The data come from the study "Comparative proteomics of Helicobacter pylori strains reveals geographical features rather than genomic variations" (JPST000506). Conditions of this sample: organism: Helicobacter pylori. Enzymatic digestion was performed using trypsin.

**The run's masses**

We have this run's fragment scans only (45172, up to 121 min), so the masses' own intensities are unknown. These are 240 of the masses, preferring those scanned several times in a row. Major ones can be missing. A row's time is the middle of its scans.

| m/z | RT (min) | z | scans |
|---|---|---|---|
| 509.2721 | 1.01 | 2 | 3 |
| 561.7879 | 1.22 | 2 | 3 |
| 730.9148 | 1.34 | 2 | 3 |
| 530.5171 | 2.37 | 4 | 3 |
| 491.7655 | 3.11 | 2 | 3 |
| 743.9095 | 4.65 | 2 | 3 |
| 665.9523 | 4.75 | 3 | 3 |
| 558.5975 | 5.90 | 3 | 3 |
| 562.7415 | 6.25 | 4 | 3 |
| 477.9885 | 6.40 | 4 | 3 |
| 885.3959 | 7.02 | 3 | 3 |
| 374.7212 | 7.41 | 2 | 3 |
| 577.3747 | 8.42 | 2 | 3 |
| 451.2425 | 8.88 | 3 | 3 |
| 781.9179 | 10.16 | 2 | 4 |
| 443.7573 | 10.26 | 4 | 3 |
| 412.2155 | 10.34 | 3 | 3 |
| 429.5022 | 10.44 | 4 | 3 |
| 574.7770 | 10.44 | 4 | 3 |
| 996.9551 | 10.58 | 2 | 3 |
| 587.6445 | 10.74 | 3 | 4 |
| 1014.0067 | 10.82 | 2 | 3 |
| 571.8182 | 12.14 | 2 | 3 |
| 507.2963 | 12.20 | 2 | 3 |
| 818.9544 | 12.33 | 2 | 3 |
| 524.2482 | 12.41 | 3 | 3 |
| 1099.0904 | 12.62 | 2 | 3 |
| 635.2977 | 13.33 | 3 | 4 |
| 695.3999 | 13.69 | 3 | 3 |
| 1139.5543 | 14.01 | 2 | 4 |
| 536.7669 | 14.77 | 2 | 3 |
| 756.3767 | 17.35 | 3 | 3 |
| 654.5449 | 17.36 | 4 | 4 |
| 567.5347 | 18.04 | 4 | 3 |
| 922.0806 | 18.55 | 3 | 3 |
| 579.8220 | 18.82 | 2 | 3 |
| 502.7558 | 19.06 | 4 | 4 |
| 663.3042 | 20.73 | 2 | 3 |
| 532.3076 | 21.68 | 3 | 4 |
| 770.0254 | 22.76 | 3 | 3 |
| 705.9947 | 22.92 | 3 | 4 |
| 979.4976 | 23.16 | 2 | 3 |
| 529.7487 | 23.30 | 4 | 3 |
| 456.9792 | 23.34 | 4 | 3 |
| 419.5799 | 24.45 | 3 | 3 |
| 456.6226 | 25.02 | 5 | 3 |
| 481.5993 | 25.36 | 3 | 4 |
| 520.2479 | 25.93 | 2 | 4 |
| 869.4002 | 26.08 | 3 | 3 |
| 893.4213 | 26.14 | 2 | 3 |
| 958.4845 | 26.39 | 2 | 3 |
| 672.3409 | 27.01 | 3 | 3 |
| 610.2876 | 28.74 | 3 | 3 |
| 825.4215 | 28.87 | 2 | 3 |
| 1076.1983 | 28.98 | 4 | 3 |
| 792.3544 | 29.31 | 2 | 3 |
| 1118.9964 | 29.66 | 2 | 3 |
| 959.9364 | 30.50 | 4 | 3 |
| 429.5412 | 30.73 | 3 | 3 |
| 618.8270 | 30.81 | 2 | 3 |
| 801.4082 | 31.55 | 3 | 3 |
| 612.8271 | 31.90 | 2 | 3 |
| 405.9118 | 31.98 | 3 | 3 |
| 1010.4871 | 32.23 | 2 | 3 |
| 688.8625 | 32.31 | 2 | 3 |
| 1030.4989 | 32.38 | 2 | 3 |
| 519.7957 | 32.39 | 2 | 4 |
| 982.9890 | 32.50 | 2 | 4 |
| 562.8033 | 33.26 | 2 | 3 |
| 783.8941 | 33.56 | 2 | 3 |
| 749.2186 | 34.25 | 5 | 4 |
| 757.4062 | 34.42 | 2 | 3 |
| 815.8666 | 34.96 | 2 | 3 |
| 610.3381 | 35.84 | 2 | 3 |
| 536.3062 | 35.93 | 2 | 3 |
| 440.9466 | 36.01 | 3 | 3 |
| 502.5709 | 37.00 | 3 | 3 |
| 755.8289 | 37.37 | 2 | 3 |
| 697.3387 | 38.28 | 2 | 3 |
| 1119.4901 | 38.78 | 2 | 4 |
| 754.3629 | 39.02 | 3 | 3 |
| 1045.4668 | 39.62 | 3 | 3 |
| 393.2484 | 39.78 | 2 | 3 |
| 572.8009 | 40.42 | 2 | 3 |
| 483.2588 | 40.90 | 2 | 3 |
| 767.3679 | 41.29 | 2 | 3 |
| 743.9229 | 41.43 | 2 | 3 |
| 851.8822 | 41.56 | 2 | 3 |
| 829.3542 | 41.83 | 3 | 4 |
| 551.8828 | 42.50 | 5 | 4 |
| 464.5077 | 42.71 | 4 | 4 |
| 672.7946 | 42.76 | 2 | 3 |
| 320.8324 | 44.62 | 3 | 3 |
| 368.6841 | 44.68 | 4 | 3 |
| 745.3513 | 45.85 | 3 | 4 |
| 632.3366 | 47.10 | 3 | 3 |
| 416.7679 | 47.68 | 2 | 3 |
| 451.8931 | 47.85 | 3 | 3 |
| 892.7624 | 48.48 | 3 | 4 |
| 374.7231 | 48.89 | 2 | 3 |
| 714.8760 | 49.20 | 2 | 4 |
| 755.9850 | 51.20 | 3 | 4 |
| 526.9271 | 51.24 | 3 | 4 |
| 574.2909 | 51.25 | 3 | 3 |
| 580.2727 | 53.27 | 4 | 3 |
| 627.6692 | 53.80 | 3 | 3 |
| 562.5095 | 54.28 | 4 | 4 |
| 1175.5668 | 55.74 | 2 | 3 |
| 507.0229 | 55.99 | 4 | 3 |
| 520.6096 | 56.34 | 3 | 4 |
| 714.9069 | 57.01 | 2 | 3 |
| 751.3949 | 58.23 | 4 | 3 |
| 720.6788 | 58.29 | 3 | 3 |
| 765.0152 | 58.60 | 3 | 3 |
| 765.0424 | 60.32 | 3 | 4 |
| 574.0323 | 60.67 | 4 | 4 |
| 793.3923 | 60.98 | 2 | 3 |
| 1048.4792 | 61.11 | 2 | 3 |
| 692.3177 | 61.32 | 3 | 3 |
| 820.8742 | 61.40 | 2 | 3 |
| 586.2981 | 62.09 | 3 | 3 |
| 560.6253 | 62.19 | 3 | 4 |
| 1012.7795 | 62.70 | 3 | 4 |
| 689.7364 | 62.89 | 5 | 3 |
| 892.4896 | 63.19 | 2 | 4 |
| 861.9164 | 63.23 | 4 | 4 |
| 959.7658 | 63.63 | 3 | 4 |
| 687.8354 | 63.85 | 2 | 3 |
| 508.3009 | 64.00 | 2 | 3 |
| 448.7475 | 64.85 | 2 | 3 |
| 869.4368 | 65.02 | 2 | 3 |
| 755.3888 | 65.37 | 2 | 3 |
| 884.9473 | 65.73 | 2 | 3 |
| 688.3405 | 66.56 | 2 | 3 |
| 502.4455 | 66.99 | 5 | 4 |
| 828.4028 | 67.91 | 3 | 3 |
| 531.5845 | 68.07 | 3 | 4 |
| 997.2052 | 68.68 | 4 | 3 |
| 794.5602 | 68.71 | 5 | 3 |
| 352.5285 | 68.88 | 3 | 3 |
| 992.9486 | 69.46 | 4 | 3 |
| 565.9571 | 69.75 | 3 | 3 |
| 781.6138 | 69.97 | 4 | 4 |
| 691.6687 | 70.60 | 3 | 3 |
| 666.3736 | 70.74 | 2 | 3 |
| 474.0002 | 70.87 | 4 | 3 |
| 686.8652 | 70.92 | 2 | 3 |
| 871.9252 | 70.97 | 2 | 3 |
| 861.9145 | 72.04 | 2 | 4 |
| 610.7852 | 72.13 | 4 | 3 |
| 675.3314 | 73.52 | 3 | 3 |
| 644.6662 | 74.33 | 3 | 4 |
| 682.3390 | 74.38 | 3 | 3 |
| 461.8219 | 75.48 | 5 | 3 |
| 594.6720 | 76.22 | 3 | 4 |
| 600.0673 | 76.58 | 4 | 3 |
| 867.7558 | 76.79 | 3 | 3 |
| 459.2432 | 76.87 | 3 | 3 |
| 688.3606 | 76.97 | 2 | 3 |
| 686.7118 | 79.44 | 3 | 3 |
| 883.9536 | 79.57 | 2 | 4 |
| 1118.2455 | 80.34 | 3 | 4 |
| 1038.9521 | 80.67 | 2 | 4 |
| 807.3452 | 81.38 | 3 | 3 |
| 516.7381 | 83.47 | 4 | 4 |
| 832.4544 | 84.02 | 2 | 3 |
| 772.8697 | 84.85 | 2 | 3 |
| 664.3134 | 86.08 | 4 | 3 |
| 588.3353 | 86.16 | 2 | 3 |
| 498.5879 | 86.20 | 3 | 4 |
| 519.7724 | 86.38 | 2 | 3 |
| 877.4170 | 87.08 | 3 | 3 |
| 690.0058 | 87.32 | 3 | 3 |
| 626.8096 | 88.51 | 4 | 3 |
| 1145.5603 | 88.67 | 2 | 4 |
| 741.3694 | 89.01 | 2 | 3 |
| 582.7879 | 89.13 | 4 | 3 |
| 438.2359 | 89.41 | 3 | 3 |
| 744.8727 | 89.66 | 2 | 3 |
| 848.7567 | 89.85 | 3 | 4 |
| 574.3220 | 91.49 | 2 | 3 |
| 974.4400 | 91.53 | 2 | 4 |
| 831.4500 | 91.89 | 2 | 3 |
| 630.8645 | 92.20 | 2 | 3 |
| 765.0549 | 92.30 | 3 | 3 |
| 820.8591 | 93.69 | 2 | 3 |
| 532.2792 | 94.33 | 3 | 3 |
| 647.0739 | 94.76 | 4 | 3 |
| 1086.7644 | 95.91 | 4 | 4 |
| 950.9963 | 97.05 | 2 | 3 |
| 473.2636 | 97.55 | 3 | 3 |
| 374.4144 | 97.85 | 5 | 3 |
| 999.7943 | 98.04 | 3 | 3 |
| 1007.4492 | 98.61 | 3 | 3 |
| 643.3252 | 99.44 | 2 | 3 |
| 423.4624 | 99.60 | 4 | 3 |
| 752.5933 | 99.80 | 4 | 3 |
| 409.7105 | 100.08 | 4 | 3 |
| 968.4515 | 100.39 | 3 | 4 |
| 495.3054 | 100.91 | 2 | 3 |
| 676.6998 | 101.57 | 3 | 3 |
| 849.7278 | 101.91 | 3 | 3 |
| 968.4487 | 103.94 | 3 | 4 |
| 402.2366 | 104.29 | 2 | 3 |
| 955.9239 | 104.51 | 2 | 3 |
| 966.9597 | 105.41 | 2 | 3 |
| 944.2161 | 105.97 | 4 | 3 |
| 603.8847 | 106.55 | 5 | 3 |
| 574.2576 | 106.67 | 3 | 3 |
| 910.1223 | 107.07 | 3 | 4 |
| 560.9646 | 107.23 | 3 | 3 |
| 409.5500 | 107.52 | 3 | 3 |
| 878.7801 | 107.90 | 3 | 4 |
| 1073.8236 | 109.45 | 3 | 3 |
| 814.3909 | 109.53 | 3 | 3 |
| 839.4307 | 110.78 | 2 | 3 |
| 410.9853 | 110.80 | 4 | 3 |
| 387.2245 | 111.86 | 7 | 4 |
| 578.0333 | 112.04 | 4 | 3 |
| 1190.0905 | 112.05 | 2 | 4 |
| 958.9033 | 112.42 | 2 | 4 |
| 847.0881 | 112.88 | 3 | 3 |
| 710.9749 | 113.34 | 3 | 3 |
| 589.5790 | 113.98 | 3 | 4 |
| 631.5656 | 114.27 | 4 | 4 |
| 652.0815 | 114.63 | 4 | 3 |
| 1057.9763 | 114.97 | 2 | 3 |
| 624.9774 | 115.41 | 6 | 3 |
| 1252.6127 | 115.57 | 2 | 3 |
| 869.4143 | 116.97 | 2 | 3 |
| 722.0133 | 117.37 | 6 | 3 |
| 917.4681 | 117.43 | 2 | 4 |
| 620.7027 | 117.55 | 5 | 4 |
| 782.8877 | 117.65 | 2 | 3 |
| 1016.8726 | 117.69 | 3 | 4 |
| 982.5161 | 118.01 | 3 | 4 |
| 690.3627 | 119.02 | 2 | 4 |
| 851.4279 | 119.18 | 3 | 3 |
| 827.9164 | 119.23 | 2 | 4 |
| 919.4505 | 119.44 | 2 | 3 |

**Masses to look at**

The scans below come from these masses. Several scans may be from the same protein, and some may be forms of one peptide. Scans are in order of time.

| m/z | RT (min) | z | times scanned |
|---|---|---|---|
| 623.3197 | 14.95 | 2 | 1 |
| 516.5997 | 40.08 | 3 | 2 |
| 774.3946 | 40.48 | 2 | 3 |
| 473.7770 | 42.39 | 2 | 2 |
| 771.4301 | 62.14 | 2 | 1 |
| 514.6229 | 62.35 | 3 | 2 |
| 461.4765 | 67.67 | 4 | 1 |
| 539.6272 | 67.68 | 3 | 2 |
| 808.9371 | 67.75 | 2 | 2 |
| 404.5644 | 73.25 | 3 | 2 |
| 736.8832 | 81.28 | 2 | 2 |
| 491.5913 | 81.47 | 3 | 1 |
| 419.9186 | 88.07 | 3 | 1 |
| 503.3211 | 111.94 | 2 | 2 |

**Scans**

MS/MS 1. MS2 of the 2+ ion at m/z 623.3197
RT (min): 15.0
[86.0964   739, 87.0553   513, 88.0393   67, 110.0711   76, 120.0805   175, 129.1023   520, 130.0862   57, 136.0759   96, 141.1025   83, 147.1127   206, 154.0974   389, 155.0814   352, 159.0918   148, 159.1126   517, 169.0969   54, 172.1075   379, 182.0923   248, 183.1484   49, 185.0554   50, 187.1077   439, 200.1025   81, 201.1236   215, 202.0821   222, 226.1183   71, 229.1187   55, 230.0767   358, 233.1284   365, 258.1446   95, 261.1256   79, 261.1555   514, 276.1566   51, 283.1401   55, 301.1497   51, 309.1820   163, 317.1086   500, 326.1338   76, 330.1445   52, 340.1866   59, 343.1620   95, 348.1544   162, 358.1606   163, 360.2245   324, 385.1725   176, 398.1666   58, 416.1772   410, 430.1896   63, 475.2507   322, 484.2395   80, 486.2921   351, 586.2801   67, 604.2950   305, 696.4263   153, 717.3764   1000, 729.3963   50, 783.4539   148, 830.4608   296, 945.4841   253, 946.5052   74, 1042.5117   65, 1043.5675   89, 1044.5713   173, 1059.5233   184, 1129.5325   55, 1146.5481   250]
Rank 1: VSNDILEDVNK (very strong, 99%)
Identified fragments: y1 147.1127; y2 261.1555; y3 360.2245; y4 475.2507; y5 604.2950; y6 717.3764; y7 830.4608; y8 945.4841; y9 1059.5233; b2 187.1077; b3 301.1497; b4 416.1772; y1-H2O 129.1023; y1-NH3 130.0862; y5-H2O 586.2801; y9-NH3 1042.5117; y10-NH3 1129.5325; b2-H2O 169.0969; b3-H2O 283.1401; b4-H2O 398.1666; a2 159.1126; int. DI-CO 201.1236; int. SN 202.0821; int. DI 229.1187; int. ND 230.0767; int. SND 317.1086; int. NDI 343.1620; int. LED 358.1606; int. SNDI 430.1896; L/I immonium 86.0964; N immonium 87.0553; D immonium 88.0393

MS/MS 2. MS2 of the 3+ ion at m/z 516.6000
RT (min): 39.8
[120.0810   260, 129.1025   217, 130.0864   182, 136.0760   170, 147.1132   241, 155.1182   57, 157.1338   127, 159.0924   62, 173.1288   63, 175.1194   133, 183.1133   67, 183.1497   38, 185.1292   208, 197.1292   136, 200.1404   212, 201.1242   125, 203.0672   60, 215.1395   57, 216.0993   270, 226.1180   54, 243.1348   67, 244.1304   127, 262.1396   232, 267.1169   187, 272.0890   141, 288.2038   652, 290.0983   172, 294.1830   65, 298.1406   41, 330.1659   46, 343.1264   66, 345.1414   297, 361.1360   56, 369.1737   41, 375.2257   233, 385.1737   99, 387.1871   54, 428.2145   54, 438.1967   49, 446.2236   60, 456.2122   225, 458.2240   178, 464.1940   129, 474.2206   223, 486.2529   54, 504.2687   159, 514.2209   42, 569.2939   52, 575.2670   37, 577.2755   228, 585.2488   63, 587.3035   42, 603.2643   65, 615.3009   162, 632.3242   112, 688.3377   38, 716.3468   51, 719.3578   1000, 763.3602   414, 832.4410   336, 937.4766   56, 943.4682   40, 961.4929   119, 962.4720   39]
Rank 1: IASDSLEISQEIDK (very strong, 99%)
Identified fragments: y1 147.1132; y2 262.1396; y3 375.2257; y4 504.2687; y5 632.3242; y6 719.3578; y7 832.4410; y8 961.4929; b2 185.1292; b4 387.1871; b5 474.2206; b6 587.3035; b7 716.3468; y1-H2O 129.1025; y1-NH3 130.0864; y2-H2O 244.1304; y4-H2O 486.2529; y5-NH3 615.3009; y8-H2O 943.4682; b4-H2O 369.1737; b5-H2O 456.2122; b6-H2O 569.2939; a2 157.1338; a5 446.2236; int. SL-CO 173.1288; int. SL-H2O 183.1133; int. SL 201.1242; int. SD 203.0672; int. LE-CO 215.1395; int. SQ 216.0993; int. LE 243.1348; int. SDS-H2O 272.0890; int. SDS 290.0983; int. SLE 330.1659; int. SQE 345.1414; int. ASDS 361.1360; int. EISQ 458.2240

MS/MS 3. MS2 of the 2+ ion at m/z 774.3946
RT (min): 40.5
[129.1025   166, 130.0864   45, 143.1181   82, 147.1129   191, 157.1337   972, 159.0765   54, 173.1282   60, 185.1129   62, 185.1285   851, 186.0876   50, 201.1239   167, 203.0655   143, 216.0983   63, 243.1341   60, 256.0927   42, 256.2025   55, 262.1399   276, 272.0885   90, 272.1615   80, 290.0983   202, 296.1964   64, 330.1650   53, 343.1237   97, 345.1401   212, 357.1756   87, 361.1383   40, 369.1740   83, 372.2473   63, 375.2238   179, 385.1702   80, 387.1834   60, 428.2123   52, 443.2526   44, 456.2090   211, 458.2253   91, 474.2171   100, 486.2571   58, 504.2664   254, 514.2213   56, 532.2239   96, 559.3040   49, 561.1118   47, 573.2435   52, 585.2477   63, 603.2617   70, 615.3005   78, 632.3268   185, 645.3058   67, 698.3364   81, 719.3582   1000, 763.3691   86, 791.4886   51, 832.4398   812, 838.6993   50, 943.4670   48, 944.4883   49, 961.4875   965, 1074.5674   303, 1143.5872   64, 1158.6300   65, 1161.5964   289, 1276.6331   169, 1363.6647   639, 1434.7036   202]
Same neutral mass as scan 2, at another charge. The peaks in common include scan 2's y1, y2, y3, y4, y5, y6, y7 and y8.
Rank 1: IASDSLEISQEIDK (very strong, 99%)
Identified fragments: y1 147.1129; y2 262.1399; y3 375.2238; y4 504.2664; y5 632.3268; y6 719.3582; y7 832.4398; y8 961.4875; y9 1074.5674; y10 1161.5964; y11 1276.6331; y12 1363.6647; y13 1434.7036; b2 185.1285; b3 272.1615; b4 387.1834; b5 474.2171; y1-H2O 129.1025; y1-NH3 130.0864; y4-H2O 486.2571; y5-NH3 615.3005; y8-H2O 943.4670; y10-H2O 1143.5872; b4-H2O 369.1740; b5-H2O 456.2090; b7-H2O 698.3364; a2 157.1337; int. AS 159.0765; int. SL-CO 173.1282; int. SL 201.1239; int. SD 203.0655; int. SQ 216.0983; int. LE 243.1341; int. SDS-H2O 272.0885; int. SDS 290.0983; int. SLE 330.1650; int. SQE 345.1401; int. ASDS 361.1383; int. SLEI 443.2526; int. EISQ 458.2253

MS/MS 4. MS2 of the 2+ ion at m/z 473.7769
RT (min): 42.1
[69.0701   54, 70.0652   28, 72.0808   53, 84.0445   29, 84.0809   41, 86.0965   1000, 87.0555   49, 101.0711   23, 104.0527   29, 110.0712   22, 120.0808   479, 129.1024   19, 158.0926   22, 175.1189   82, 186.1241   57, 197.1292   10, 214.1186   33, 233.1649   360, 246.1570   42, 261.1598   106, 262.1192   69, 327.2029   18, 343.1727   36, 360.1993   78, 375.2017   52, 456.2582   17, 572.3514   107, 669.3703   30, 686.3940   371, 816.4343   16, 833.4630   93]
Rank 1: IFNVLNAR (very strong, 99%)
Identified fragments: y1 175.1189; y2 246.1570; y3 360.1993; y5 572.3514; y6 686.3940; y7 833.4630; b2 261.1598; b3 375.2017; y1-NH3 158.0926; y3-NH3 343.1727; y6-NH3 669.3703; y7-NH3 816.4343; b4-H2O 456.2582; a2 233.1649; int. NV-CO 186.1241; int. NV 214.1186; int. FN 262.1192; int. NVL 327.2029; V immonium 72.0808; L/I immonium 86.0965; N immonium 87.0555; F immonium 120.0808

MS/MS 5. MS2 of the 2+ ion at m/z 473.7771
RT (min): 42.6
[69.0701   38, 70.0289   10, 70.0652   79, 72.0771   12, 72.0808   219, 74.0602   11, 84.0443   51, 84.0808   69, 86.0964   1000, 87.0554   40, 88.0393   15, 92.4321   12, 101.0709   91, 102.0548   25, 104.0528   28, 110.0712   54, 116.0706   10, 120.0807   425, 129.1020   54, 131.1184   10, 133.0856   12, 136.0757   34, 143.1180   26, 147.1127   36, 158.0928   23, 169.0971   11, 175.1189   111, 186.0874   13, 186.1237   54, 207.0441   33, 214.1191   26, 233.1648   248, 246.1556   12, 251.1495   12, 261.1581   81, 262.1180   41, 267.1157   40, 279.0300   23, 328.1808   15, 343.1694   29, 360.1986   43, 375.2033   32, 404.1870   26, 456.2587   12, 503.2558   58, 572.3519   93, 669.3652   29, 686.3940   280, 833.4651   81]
The same precursor as scan 4. Recurring here: scan 4's b2, b3, y1, y2, y3, y5, y6 and y7.
Rank 1: IFNVLNAR (very strong, 99%)
Identified fragments: y1 175.1189; y2 246.1556; y3 360.1986; y5 572.3519; y6 686.3940; y7 833.4651; b2 261.1581; b3 375.2033; y1-NH3 158.0928; y3-NH3 343.1694; y6-NH3 669.3652; b4-H2O 456.2587; a2 233.1648; int. NA 186.0874; int. NV-CO 186.1237; int. NV 214.1191; int. FN 262.1180; V immonium 72.0808; L/I immonium 86.0964; N immonium 87.0554; F immonium 120.0807

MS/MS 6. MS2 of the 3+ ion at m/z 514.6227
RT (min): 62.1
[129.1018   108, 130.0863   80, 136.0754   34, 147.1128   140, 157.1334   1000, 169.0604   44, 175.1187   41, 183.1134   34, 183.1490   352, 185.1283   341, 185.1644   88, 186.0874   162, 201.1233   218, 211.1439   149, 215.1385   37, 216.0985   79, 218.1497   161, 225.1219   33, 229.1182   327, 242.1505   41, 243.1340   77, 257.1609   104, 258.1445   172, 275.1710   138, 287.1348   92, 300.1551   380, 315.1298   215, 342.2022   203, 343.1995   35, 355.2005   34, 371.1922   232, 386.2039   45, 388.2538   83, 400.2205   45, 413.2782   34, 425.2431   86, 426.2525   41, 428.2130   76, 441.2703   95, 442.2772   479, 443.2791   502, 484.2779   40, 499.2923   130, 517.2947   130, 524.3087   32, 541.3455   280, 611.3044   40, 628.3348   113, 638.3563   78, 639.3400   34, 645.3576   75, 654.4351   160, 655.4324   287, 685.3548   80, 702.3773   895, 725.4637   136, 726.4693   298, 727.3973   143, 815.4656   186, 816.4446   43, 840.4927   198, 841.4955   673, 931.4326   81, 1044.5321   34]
Rank 1: VELVTNALGQEIQK (very strong, 99%)
Identified fragments: y1 147.1128; y2 275.1710; y3 388.2538; y4 517.2947; y5 645.3576; y6 702.3773; y7 815.4656; b2 229.1182; b3 342.2022; b4 441.2703; b7 727.3973; y1-H2O 129.1018; y1-NH3 130.0863; y2-H2O 257.1609; y2-NH3 258.1445; y4-H2O 499.2923; y5-NH3 628.3348; y6-NH3 685.3548; b5-H2O 524.3087; b6-H2O 638.3563; b6-NH3 639.3400; a2 201.1233; a4 413.2782; int. ALG 242.1505; int. TNA 287.1348; int. GQE 315.1298; int. QEI 371.1922; int. VTNA 386.2039; int. TNAL 400.2205; int. LGQE 428.2130

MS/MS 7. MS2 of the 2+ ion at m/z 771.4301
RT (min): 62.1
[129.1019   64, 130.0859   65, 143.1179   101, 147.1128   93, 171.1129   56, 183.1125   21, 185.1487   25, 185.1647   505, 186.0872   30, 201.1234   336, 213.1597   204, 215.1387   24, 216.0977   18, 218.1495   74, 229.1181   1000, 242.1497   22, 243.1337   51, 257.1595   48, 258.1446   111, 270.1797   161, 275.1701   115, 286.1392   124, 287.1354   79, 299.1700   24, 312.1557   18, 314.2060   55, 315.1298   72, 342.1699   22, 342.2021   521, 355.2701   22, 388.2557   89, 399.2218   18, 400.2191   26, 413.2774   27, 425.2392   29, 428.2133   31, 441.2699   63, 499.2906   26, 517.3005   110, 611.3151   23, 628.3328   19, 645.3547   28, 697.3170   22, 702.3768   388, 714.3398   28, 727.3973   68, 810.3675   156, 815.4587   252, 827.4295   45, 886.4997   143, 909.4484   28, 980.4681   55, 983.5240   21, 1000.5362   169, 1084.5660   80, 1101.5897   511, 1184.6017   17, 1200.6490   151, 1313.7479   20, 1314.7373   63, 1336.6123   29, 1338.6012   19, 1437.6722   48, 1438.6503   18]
The same neutral mass as scan 6, at another charge and at about the same time. Shared peaks include that scan's b7, y1, y2, y3, y4, y5, y6 and y7.
Rank 1: VELVTNALGQEIQK (very strong, 99%)
Identified fragments: y1 147.1128; y2 275.1701; y3 388.2557; y4 517.3005; y5 645.3547; y6 702.3768; y7 815.4587; y8 886.4997; y9 1000.5362; y10 1101.5897; y11 1200.6490; y12 1313.7479; b2 229.1181; b3 342.2021; b4 441.2699; b7 727.3973; y1-H2O 129.1019; y1-NH3 130.0859; y2-H2O 257.1595; y2-NH3 258.1446; y4-H2O 499.2906; y5-NH3 628.3328; y9-NH3 983.5240; y10-NH3 1084.5660; a2 201.1234; a3 314.2060; a4 413.2774; int. LG-CO 143.1179; int. LG 171.1129; int. LV-CO 185.1647; int. NA 186.0872; int. LV 213.1597; int. EL-CO 215.1387; int. TN 216.0977; int. IQ 242.1497; int. EL 243.1337; int. TNA 287.1354; int. NAL 299.1700; int. GQE 315.1298; int. TNAL 400.2191; int. LGQE 428.2133

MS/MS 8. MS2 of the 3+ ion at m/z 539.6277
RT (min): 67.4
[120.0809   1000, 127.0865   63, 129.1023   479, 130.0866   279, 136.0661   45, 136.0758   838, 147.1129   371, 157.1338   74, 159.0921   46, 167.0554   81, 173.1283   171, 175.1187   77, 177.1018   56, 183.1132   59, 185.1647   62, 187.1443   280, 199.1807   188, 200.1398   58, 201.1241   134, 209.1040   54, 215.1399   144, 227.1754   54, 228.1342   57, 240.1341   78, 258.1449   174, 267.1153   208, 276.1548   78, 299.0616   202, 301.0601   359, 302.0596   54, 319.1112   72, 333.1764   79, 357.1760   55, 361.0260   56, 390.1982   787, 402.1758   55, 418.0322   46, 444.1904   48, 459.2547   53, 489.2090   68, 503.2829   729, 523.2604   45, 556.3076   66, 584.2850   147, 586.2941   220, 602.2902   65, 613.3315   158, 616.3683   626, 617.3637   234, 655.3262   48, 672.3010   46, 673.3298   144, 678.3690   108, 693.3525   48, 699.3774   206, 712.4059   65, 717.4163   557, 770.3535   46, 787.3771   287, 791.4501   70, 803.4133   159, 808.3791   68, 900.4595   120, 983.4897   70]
Rank 1: YTHSLANLTLLGGEK (very strong, 99%)
Identified fragments: y1 147.1129; y2 276.1548; y3 333.1764; y4 390.1982; y5 503.2829; y6 616.3683; y7 717.4163; b3 402.1758; b4 489.2090; b5 602.2902; b6 673.3298; b7 787.3771; b8 900.4595; y1-H2O 129.1023; y1-NH3 130.0866; y2-H2O 258.1449; b5-H2O 584.2850; b6-H2O 655.3262; b7-NH3 770.3535; b9-H2O 983.4897; int. SL-CO 173.1283; int. SL-H2O 183.1132; int. LT-CO 187.1443; int. LL-CO 199.1807; int. NL-CO 200.1398; int. SL 201.1241; int. LT 215.1399; int. LL 227.1754; int. NL 228.1342; int. LGGE 357.1760; Y immonium 136.0758

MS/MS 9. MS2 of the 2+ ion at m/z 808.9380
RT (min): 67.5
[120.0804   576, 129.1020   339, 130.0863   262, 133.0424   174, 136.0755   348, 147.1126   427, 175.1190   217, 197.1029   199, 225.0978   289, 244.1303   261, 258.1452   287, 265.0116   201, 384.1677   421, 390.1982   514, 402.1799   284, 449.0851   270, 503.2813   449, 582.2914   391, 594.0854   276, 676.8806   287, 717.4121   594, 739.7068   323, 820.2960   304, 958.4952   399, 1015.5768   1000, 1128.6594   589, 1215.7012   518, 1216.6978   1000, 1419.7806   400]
The same neutral mass as scan 8, in a different charge state and at about the same time. Shared peaks include scan 8's b3, y1, y4, y5 and y7.
Rank 1: YTHSLANLTLLGGEK (very strong, 99%)
Identified fragments: y1 147.1126; y4 390.1982; y5 503.2813; y7 717.4121; y10 1015.5768; y11 1128.6594; y12 1215.7012; y13^2 676.8806; b3 402.1799; y1-H2O 129.1020; y1-NH3 130.0863; y2-H2O 258.1452; b3-H2O 384.1677; int. HS-CO 197.1029; int. HS 225.0978; Y immonium 136.0755

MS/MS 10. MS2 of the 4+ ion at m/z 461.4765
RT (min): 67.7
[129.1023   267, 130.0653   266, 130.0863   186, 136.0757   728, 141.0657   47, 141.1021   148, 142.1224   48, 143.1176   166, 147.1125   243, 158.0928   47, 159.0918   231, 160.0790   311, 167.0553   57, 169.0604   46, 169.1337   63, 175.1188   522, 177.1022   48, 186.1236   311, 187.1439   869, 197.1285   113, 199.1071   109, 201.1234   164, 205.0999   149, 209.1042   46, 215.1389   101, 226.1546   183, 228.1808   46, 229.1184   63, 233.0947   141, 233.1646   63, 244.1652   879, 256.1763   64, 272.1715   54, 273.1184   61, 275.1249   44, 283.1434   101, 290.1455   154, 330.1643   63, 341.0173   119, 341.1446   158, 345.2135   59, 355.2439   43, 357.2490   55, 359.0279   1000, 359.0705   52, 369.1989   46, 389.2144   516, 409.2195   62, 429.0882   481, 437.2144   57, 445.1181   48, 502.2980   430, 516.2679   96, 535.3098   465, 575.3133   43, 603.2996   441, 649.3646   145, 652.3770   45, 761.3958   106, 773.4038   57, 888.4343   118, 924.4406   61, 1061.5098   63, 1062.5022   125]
Rank 1: MTIDIAHHYTEWTPK (very strong, 98%)
Identified fragments: y1 147.1125; y2 244.1652; y3 345.2135; y7 924.4406; y8 1061.5098; b2 233.0947; y1-H2O 129.1023; y1-NH3 130.0863; y2-H2O 226.1546; a2 205.0999; int. TID 330.1643; int. DIAH 437.2144; Y immonium 136.0757; W immonium 159.0918

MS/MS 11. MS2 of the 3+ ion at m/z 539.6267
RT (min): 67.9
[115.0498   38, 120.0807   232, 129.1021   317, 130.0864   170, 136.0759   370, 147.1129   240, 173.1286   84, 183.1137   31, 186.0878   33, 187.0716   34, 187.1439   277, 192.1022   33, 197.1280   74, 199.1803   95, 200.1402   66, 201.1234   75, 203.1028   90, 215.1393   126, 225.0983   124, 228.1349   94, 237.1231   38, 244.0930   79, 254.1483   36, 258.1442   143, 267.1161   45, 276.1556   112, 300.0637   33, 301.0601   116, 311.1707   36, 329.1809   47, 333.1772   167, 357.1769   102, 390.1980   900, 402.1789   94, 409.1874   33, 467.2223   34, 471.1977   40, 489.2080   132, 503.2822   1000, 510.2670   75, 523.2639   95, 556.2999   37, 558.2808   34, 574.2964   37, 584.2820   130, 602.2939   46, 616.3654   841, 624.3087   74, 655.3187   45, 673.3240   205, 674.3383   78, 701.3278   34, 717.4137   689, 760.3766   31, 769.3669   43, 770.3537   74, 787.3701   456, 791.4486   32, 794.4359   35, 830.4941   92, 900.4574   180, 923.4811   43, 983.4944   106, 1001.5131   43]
The same precursor as scan 8. Shared peaks include that scan's b8, y1, y2, y3, y4, y5, y6 and y7.
Rank 1: YTHSLANLTLLGGEK (very strong, 99%)
Identified fragments: y1 147.1129; y2 276.1556; y3 333.1772; y4 390.1980; y5 503.2822; y6 616.3654; y7 717.4137; y8 830.4941; b3 402.1789; b4 489.2080; b5 602.2939; b6 673.3240; b7 787.3701; b8 900.4574; b9 1001.5131; y1-H2O 129.1021; y1-NH3 130.0864; y2-H2O 258.1442; b4-H2O 471.1977; b5-H2O 584.2820; b6-H2O 655.3187; b7-H2O 769.3669; b7-NH3 770.3537; b9-H2O 983.4944; a2 237.1231; a5 574.2964; int. GG 115.0498; int. SL-CO 173.1286; int. SL-H2O 183.1137; int. AN 186.0878; int. GE 187.0716; int. LT-CO 187.1439; int. LT-H2O 197.1280; int. NL-CO 200.1402; int. SL 201.1234; int. LT 215.1393; int. HS 225.0983; int. NL 228.1349; int. GGE 244.0930; int. NLT-H2O 311.1707; int. NLT 329.1809; int. LGGE 357.1769; Y immonium 136.0759

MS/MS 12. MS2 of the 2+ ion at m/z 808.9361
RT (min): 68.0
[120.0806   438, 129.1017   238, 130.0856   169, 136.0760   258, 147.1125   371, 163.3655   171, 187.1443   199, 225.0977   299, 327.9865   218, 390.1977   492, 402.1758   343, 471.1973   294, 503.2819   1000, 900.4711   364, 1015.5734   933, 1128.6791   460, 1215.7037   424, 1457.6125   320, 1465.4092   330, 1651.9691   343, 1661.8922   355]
The same neutral mass as scan 11, in a different charge state and at about the same time. Shared peaks include that scan's b3, b8, y1, y4 and y5.
Rank 1: YTHSLANLTLLGGEK (very strong, 99%)
Identified fragments: y1 147.1125; y4 390.1977; y5 503.2819; y10 1015.5734; y11 1128.6791; y12 1215.7037; b3 402.1758; b8 900.4711; y1-H2O 129.1017; y1-NH3 130.0856; b4-H2O 471.1973; int. HS 225.0977; Y immonium 136.0760

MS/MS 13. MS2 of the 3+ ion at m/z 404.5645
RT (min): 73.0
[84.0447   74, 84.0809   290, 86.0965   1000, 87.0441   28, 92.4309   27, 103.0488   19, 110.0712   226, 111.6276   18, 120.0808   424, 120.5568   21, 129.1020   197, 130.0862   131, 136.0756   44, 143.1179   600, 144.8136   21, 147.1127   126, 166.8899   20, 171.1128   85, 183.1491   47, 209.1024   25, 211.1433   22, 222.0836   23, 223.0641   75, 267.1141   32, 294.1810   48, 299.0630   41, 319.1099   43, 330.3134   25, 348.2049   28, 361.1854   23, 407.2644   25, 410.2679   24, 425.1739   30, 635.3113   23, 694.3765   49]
Rank 1: GLPLHATDIFK (very strong, 99%)
Identified fragments: y1 147.1127; y2 294.1810; y3 407.2644; y6 694.3765; b2 171.1128; y1-H2O 129.1020; y1-NH3 130.0862; a2 143.1179; int. LP-CO 183.1491; int. HA 209.1024; int. LP 211.1433; int. PLH 348.2049; int. PLHATD 635.3113; K-NH3 immonium 84.0809; L/I immonium 86.0965; H immonium 110.0712; F immonium 120.0808

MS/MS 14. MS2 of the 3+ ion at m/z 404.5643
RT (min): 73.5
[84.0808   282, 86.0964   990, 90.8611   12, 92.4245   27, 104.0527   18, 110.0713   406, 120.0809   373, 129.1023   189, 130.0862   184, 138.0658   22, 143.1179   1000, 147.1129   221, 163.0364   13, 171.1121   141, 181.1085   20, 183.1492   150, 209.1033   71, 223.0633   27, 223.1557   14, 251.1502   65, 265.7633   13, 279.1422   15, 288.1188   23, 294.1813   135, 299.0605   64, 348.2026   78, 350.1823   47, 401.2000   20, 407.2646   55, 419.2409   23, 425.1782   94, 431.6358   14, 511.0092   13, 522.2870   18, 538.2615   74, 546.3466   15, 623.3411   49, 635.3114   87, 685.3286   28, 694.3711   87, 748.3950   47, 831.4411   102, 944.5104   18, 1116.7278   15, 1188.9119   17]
The same precursor as scan 13. Shared peaks include that scan's b2, y1, y2, y3 and y6.
Rank 1: GLPLHATDIFK (very strong, 99%)
Identified fragments: y1 147.1129; y2 294.1813; y3 407.2646; y4 522.2870; y5 623.3411; y6 694.3711; y7 831.4411; y8 944.5104; b2 171.1121; y1-H2O 129.1023; y1-NH3 130.0862; a2 143.1179; int. HA-CO 181.1085; int. HA 209.1033; int. LH-CO 223.1557; int. LH 251.1502; int. ATD 288.1188; int. PLH 348.2026; int. ATDI 401.2000; int. PLHA 419.2409; int. HATD 425.1782; int. PLHATD 635.3114; K-NH3 immonium 84.0808; L/I immonium 86.0964; H immonium 110.0713; F immonium 120.0809

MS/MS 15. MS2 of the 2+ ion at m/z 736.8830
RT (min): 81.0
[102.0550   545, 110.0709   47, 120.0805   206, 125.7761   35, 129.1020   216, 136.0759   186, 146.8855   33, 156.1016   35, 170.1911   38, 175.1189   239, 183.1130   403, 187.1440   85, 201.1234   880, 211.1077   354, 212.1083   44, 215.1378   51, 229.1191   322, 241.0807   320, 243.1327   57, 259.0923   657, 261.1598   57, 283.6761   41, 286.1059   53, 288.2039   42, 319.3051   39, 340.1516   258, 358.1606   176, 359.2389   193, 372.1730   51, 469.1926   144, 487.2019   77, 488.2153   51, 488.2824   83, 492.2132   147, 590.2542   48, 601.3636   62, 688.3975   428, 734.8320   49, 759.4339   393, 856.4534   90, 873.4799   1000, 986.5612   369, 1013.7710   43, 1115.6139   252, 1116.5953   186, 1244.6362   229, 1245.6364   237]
Rank 1: EVEEINASIEALR (very strong, 99%)
Identified fragments: y1 175.1189; y2 288.2039; y3 359.2389; y4 488.2824; y5 601.3636; y6 688.3975; y7 759.4339; y8 873.4799; y9 986.5612; y10 1115.6139; y11 1244.6362; b2 229.1191; b3 358.1606; b4 487.2019; y8-NH3 856.4534; b2-H2O 211.1077; b3-H2O 340.1516; b4-H2O 469.1926; a1 102.0550; a2 201.1234; int. EI-CO 215.1378; int. EE-H2O 241.0807; int. EI 243.1327; int. EE 259.0923; int. EEI 372.1730; y11+i 1245.6364

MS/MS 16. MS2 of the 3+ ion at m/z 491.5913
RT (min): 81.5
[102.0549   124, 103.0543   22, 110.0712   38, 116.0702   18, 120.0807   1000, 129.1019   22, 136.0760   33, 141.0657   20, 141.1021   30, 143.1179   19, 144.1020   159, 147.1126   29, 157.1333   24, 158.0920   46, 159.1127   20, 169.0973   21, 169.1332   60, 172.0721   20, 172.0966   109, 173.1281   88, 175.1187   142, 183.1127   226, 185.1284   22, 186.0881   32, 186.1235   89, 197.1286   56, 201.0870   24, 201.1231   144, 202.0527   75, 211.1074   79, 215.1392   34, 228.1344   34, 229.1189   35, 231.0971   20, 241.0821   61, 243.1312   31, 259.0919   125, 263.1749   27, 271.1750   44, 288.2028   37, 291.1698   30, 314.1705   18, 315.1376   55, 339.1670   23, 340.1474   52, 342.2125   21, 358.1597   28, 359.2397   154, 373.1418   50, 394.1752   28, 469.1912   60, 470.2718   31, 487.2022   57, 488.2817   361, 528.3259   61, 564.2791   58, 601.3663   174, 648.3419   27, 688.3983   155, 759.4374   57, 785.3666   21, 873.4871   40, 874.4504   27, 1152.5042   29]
The same neutral mass as scan 15, in a different charge state and at about the same time. The peaks in common include that scan's b4, y1, y2, y3, y4, y5, y6 and y7.
Rank 1: EVEEINASIEALR (very strong, 99%)
Identified fragments: y1 175.1187; y2 288.2028; y3 359.2397; y4 488.2817; y5 601.3663; y6 688.3983; y7 759.4374; b2 229.1189; b3 358.1597; b4 487.2022; b7 785.3666; y1-NH3 158.0920; y2-NH3 271.1750; y3-NH3 342.2125; y4-H2O 470.2718; b2-H2O 211.1074; b3-H2O 340.1474; b4-H2O 469.1912; a1 102.0549; a2 201.1231; int. IEA 314.1705

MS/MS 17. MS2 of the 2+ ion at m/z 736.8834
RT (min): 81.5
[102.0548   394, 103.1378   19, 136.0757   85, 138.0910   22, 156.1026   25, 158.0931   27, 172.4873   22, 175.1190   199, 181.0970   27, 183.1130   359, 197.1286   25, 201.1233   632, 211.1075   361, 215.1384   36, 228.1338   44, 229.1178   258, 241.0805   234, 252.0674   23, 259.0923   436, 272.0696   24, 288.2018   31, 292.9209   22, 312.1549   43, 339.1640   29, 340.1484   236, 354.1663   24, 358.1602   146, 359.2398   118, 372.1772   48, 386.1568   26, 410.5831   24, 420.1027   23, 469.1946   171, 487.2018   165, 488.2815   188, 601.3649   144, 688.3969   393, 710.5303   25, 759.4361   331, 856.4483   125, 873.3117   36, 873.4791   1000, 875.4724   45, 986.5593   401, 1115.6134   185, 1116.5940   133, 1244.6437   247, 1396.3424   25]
The same neutral mass as scan 16, at another charge and at about the same time. Shared peaks include scan 16's b4, y1, y2, y3, y4, y5, y6 and y7.
Rank 1: EVEEINASIEALR (very strong, 99%)
Identified fragments: y1 175.1190; y2 288.2018; y3 359.2398; y4 488.2815; y5 601.3649; y6 688.3969; y7 759.4361; y8 873.4791; y9 986.5593; y10 1115.6134; y11 1244.6437; b2 229.1178; b3 358.1602; b4 487.2018; y1-NH3 158.0931; y8-NH3 856.4483; b2-H2O 211.1075; b3-H2O 340.1484; b4-H2O 469.1946; a1 102.0548; a2 201.1233; int. IN 228.1338; int. EE-H2O 241.0805; int. EE 259.0923; int. EEI-H2O 354.1663; int. EEI 372.1772

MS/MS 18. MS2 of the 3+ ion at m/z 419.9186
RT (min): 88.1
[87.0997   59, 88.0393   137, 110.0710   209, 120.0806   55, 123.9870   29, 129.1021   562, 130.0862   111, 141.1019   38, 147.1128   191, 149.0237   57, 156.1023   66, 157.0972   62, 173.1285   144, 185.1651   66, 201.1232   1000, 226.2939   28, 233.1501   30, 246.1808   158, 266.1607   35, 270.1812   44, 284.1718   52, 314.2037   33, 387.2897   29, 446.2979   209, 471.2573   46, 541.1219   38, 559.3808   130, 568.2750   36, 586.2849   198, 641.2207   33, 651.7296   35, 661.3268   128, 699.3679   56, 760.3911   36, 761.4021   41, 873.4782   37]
Rank 1: KNIDDIISIVK (very strong, 99%)
Identified fragments: y1 147.1128; y2 246.1808; y4 446.2979; y5 559.3808; b4 471.2573; b5 586.2849; b6 699.3679; y1-H2O 129.1021; y1-NH3 130.0862; b5-H2O 568.2750; D immonium 88.0393

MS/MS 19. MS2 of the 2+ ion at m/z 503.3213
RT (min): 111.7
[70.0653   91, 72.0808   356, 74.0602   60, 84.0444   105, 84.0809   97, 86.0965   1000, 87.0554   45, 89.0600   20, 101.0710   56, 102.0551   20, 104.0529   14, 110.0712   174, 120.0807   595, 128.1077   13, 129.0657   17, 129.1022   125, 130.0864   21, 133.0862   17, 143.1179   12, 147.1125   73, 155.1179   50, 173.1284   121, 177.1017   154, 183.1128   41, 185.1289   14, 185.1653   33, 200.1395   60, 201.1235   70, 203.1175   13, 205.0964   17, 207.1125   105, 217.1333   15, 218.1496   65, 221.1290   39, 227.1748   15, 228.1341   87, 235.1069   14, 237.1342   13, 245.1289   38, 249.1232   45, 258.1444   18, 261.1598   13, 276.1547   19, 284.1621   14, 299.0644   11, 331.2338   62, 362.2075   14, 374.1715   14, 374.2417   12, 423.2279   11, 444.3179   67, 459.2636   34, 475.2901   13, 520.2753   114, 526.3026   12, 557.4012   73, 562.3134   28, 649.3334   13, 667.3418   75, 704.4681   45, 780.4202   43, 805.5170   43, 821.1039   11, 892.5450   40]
Rank 1: LSTFILLAK (very strong, 99%)
Identified fragments: y1 147.1125; y2 218.1496; y3 331.2338; y4 444.3179; y5 557.4012; y6 704.4681; y7 805.5170; y8 892.5450; b2 201.1235; y1-H2O 129.1022; y1-NH3 130.0864; y2-H2O 200.1395; b2-H2O 183.1128; b3-H2O 284.1621; a2 173.1284; int. LA 185.1289; int. TF-CO 221.1290; int. IL 227.1748; int. TF 249.1232; int. FI 261.1598; int. TFI 362.2075; int. FIL 374.2417; int. TFIL 475.2901; T immonium 74.0602; K-NH3 immonium 84.0809; L/I immonium 86.0965; F immonium 120.0807

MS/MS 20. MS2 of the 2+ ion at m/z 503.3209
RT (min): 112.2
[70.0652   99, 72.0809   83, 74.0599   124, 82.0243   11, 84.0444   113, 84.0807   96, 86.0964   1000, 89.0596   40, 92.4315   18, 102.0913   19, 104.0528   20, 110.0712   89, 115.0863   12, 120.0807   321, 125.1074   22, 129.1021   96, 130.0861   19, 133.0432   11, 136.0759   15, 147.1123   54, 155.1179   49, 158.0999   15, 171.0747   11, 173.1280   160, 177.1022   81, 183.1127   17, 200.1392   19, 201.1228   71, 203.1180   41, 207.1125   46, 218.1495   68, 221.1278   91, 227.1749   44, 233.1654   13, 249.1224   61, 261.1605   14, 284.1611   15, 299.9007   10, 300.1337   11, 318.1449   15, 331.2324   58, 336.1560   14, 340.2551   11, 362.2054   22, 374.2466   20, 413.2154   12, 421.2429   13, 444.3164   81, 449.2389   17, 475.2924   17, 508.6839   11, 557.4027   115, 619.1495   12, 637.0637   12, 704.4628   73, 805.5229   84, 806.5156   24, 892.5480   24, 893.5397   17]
Same precursor as scan 19. Recurring here: that scan's y1, y2, y3, y4, y5, y6, y7 and y8.
Rank 1: LSTFILLAK (very strong, 99%)
Identified fragments: y1 147.1123; y2 218.1495; y3 331.2324; y4 444.3164; y5 557.4027; y6 704.4628; y7 805.5229; y8 892.5480; b2 201.1228; b4 449.2389; y1-H2O 129.1021; y1-NH3 130.0861; y2-H2O 200.1392; b2-H2O 183.1127; b3-H2O 284.1611; a2 173.1280; a4 421.2429; int. TF-CO 221.1278; int. IL 227.1749; int. FI-CO 233.1654; int. TF 249.1224; int. FI 261.1605; int. STF-H2O 318.1449; int. STF 336.1560; int. TFI 362.2054; int. TFIL 475.2924; T immonium 74.0599; K-NH3 immonium 84.0807; L/I immonium 86.0964; F immonium 120.0807

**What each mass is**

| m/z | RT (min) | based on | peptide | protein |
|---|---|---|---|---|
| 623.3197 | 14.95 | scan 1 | VSNDILEDVNK | Methyl-accepting chemotaxis protein TlpA (A0A238GTA1) |
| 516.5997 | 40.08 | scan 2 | IASDSLEISQEIDK | Methyl-accepting chemotaxis protein TlpA (A0A238GTA1) |
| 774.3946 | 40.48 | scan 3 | IASDSLEISQEIDK | Methyl-accepting chemotaxis protein TlpA (A0A238GTA1) |
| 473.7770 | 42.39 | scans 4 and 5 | IFNVLNAR | DUF262 domain-containing protein (A0A7K1NZI4) |
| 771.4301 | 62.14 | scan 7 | VELVTNALGQEIQK | Methyl-accepting chemotaxis protein TlpA (A0A238GTA1) |
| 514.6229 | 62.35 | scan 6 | VELVTNALGQEIQK | Methyl-accepting chemotaxis protein TlpA (A0A238GTA1) |
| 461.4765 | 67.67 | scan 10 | MTIDIAHHYTEWTPK | a variant or close relative of DUF262 domain-containing protein (A0A7K1NZI4) |
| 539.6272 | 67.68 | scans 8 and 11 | YTHSLANLTLLGGEK | DUF262 domain-containing protein (A0A7K1NZI4) |
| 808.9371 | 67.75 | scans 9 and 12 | YTHSLANLTLLGGEK | DUF262 domain-containing protein (A0A7K1NZI4) |
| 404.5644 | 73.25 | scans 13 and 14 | GLPLHATDIFK | a variant or close relative of DUF262 domain-containing protein (A0A7K1NZI4) |
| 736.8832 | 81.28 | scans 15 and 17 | EVEEINASIEALR | Methyl-accepting chemotaxis protein TlpA (A0A238GTA1) |
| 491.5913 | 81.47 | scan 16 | EVEEINASIEALR | Methyl-accepting chemotaxis protein TlpA (A0A238GTA1) |
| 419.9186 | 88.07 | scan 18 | KNIDDIISIVK | DUF262 domain-containing protein (A0A7K1NZI4) |
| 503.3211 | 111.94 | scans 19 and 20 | LSTFILLAK | DUF262 domain-containing protein (A0A7K1NZI4) |

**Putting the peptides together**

- Scans 1, 2, 3, 6, 7, 15, 16 and 17: 4 peptides of Methyl-accepting chemotaxis protein TlpA (BCM300_00108, A0A238GTA1). These scans cover residues 466-479, 627-639 and 648-672 of its 675 residues.
- Scans 4, 5, 8, 9, 10, 11, 12, 13, 14, 18, 19 and 20: 6 peptides of DUF262 domain-containing protein (F7218_02765, A0A7K1NZI4) or of its close relatives.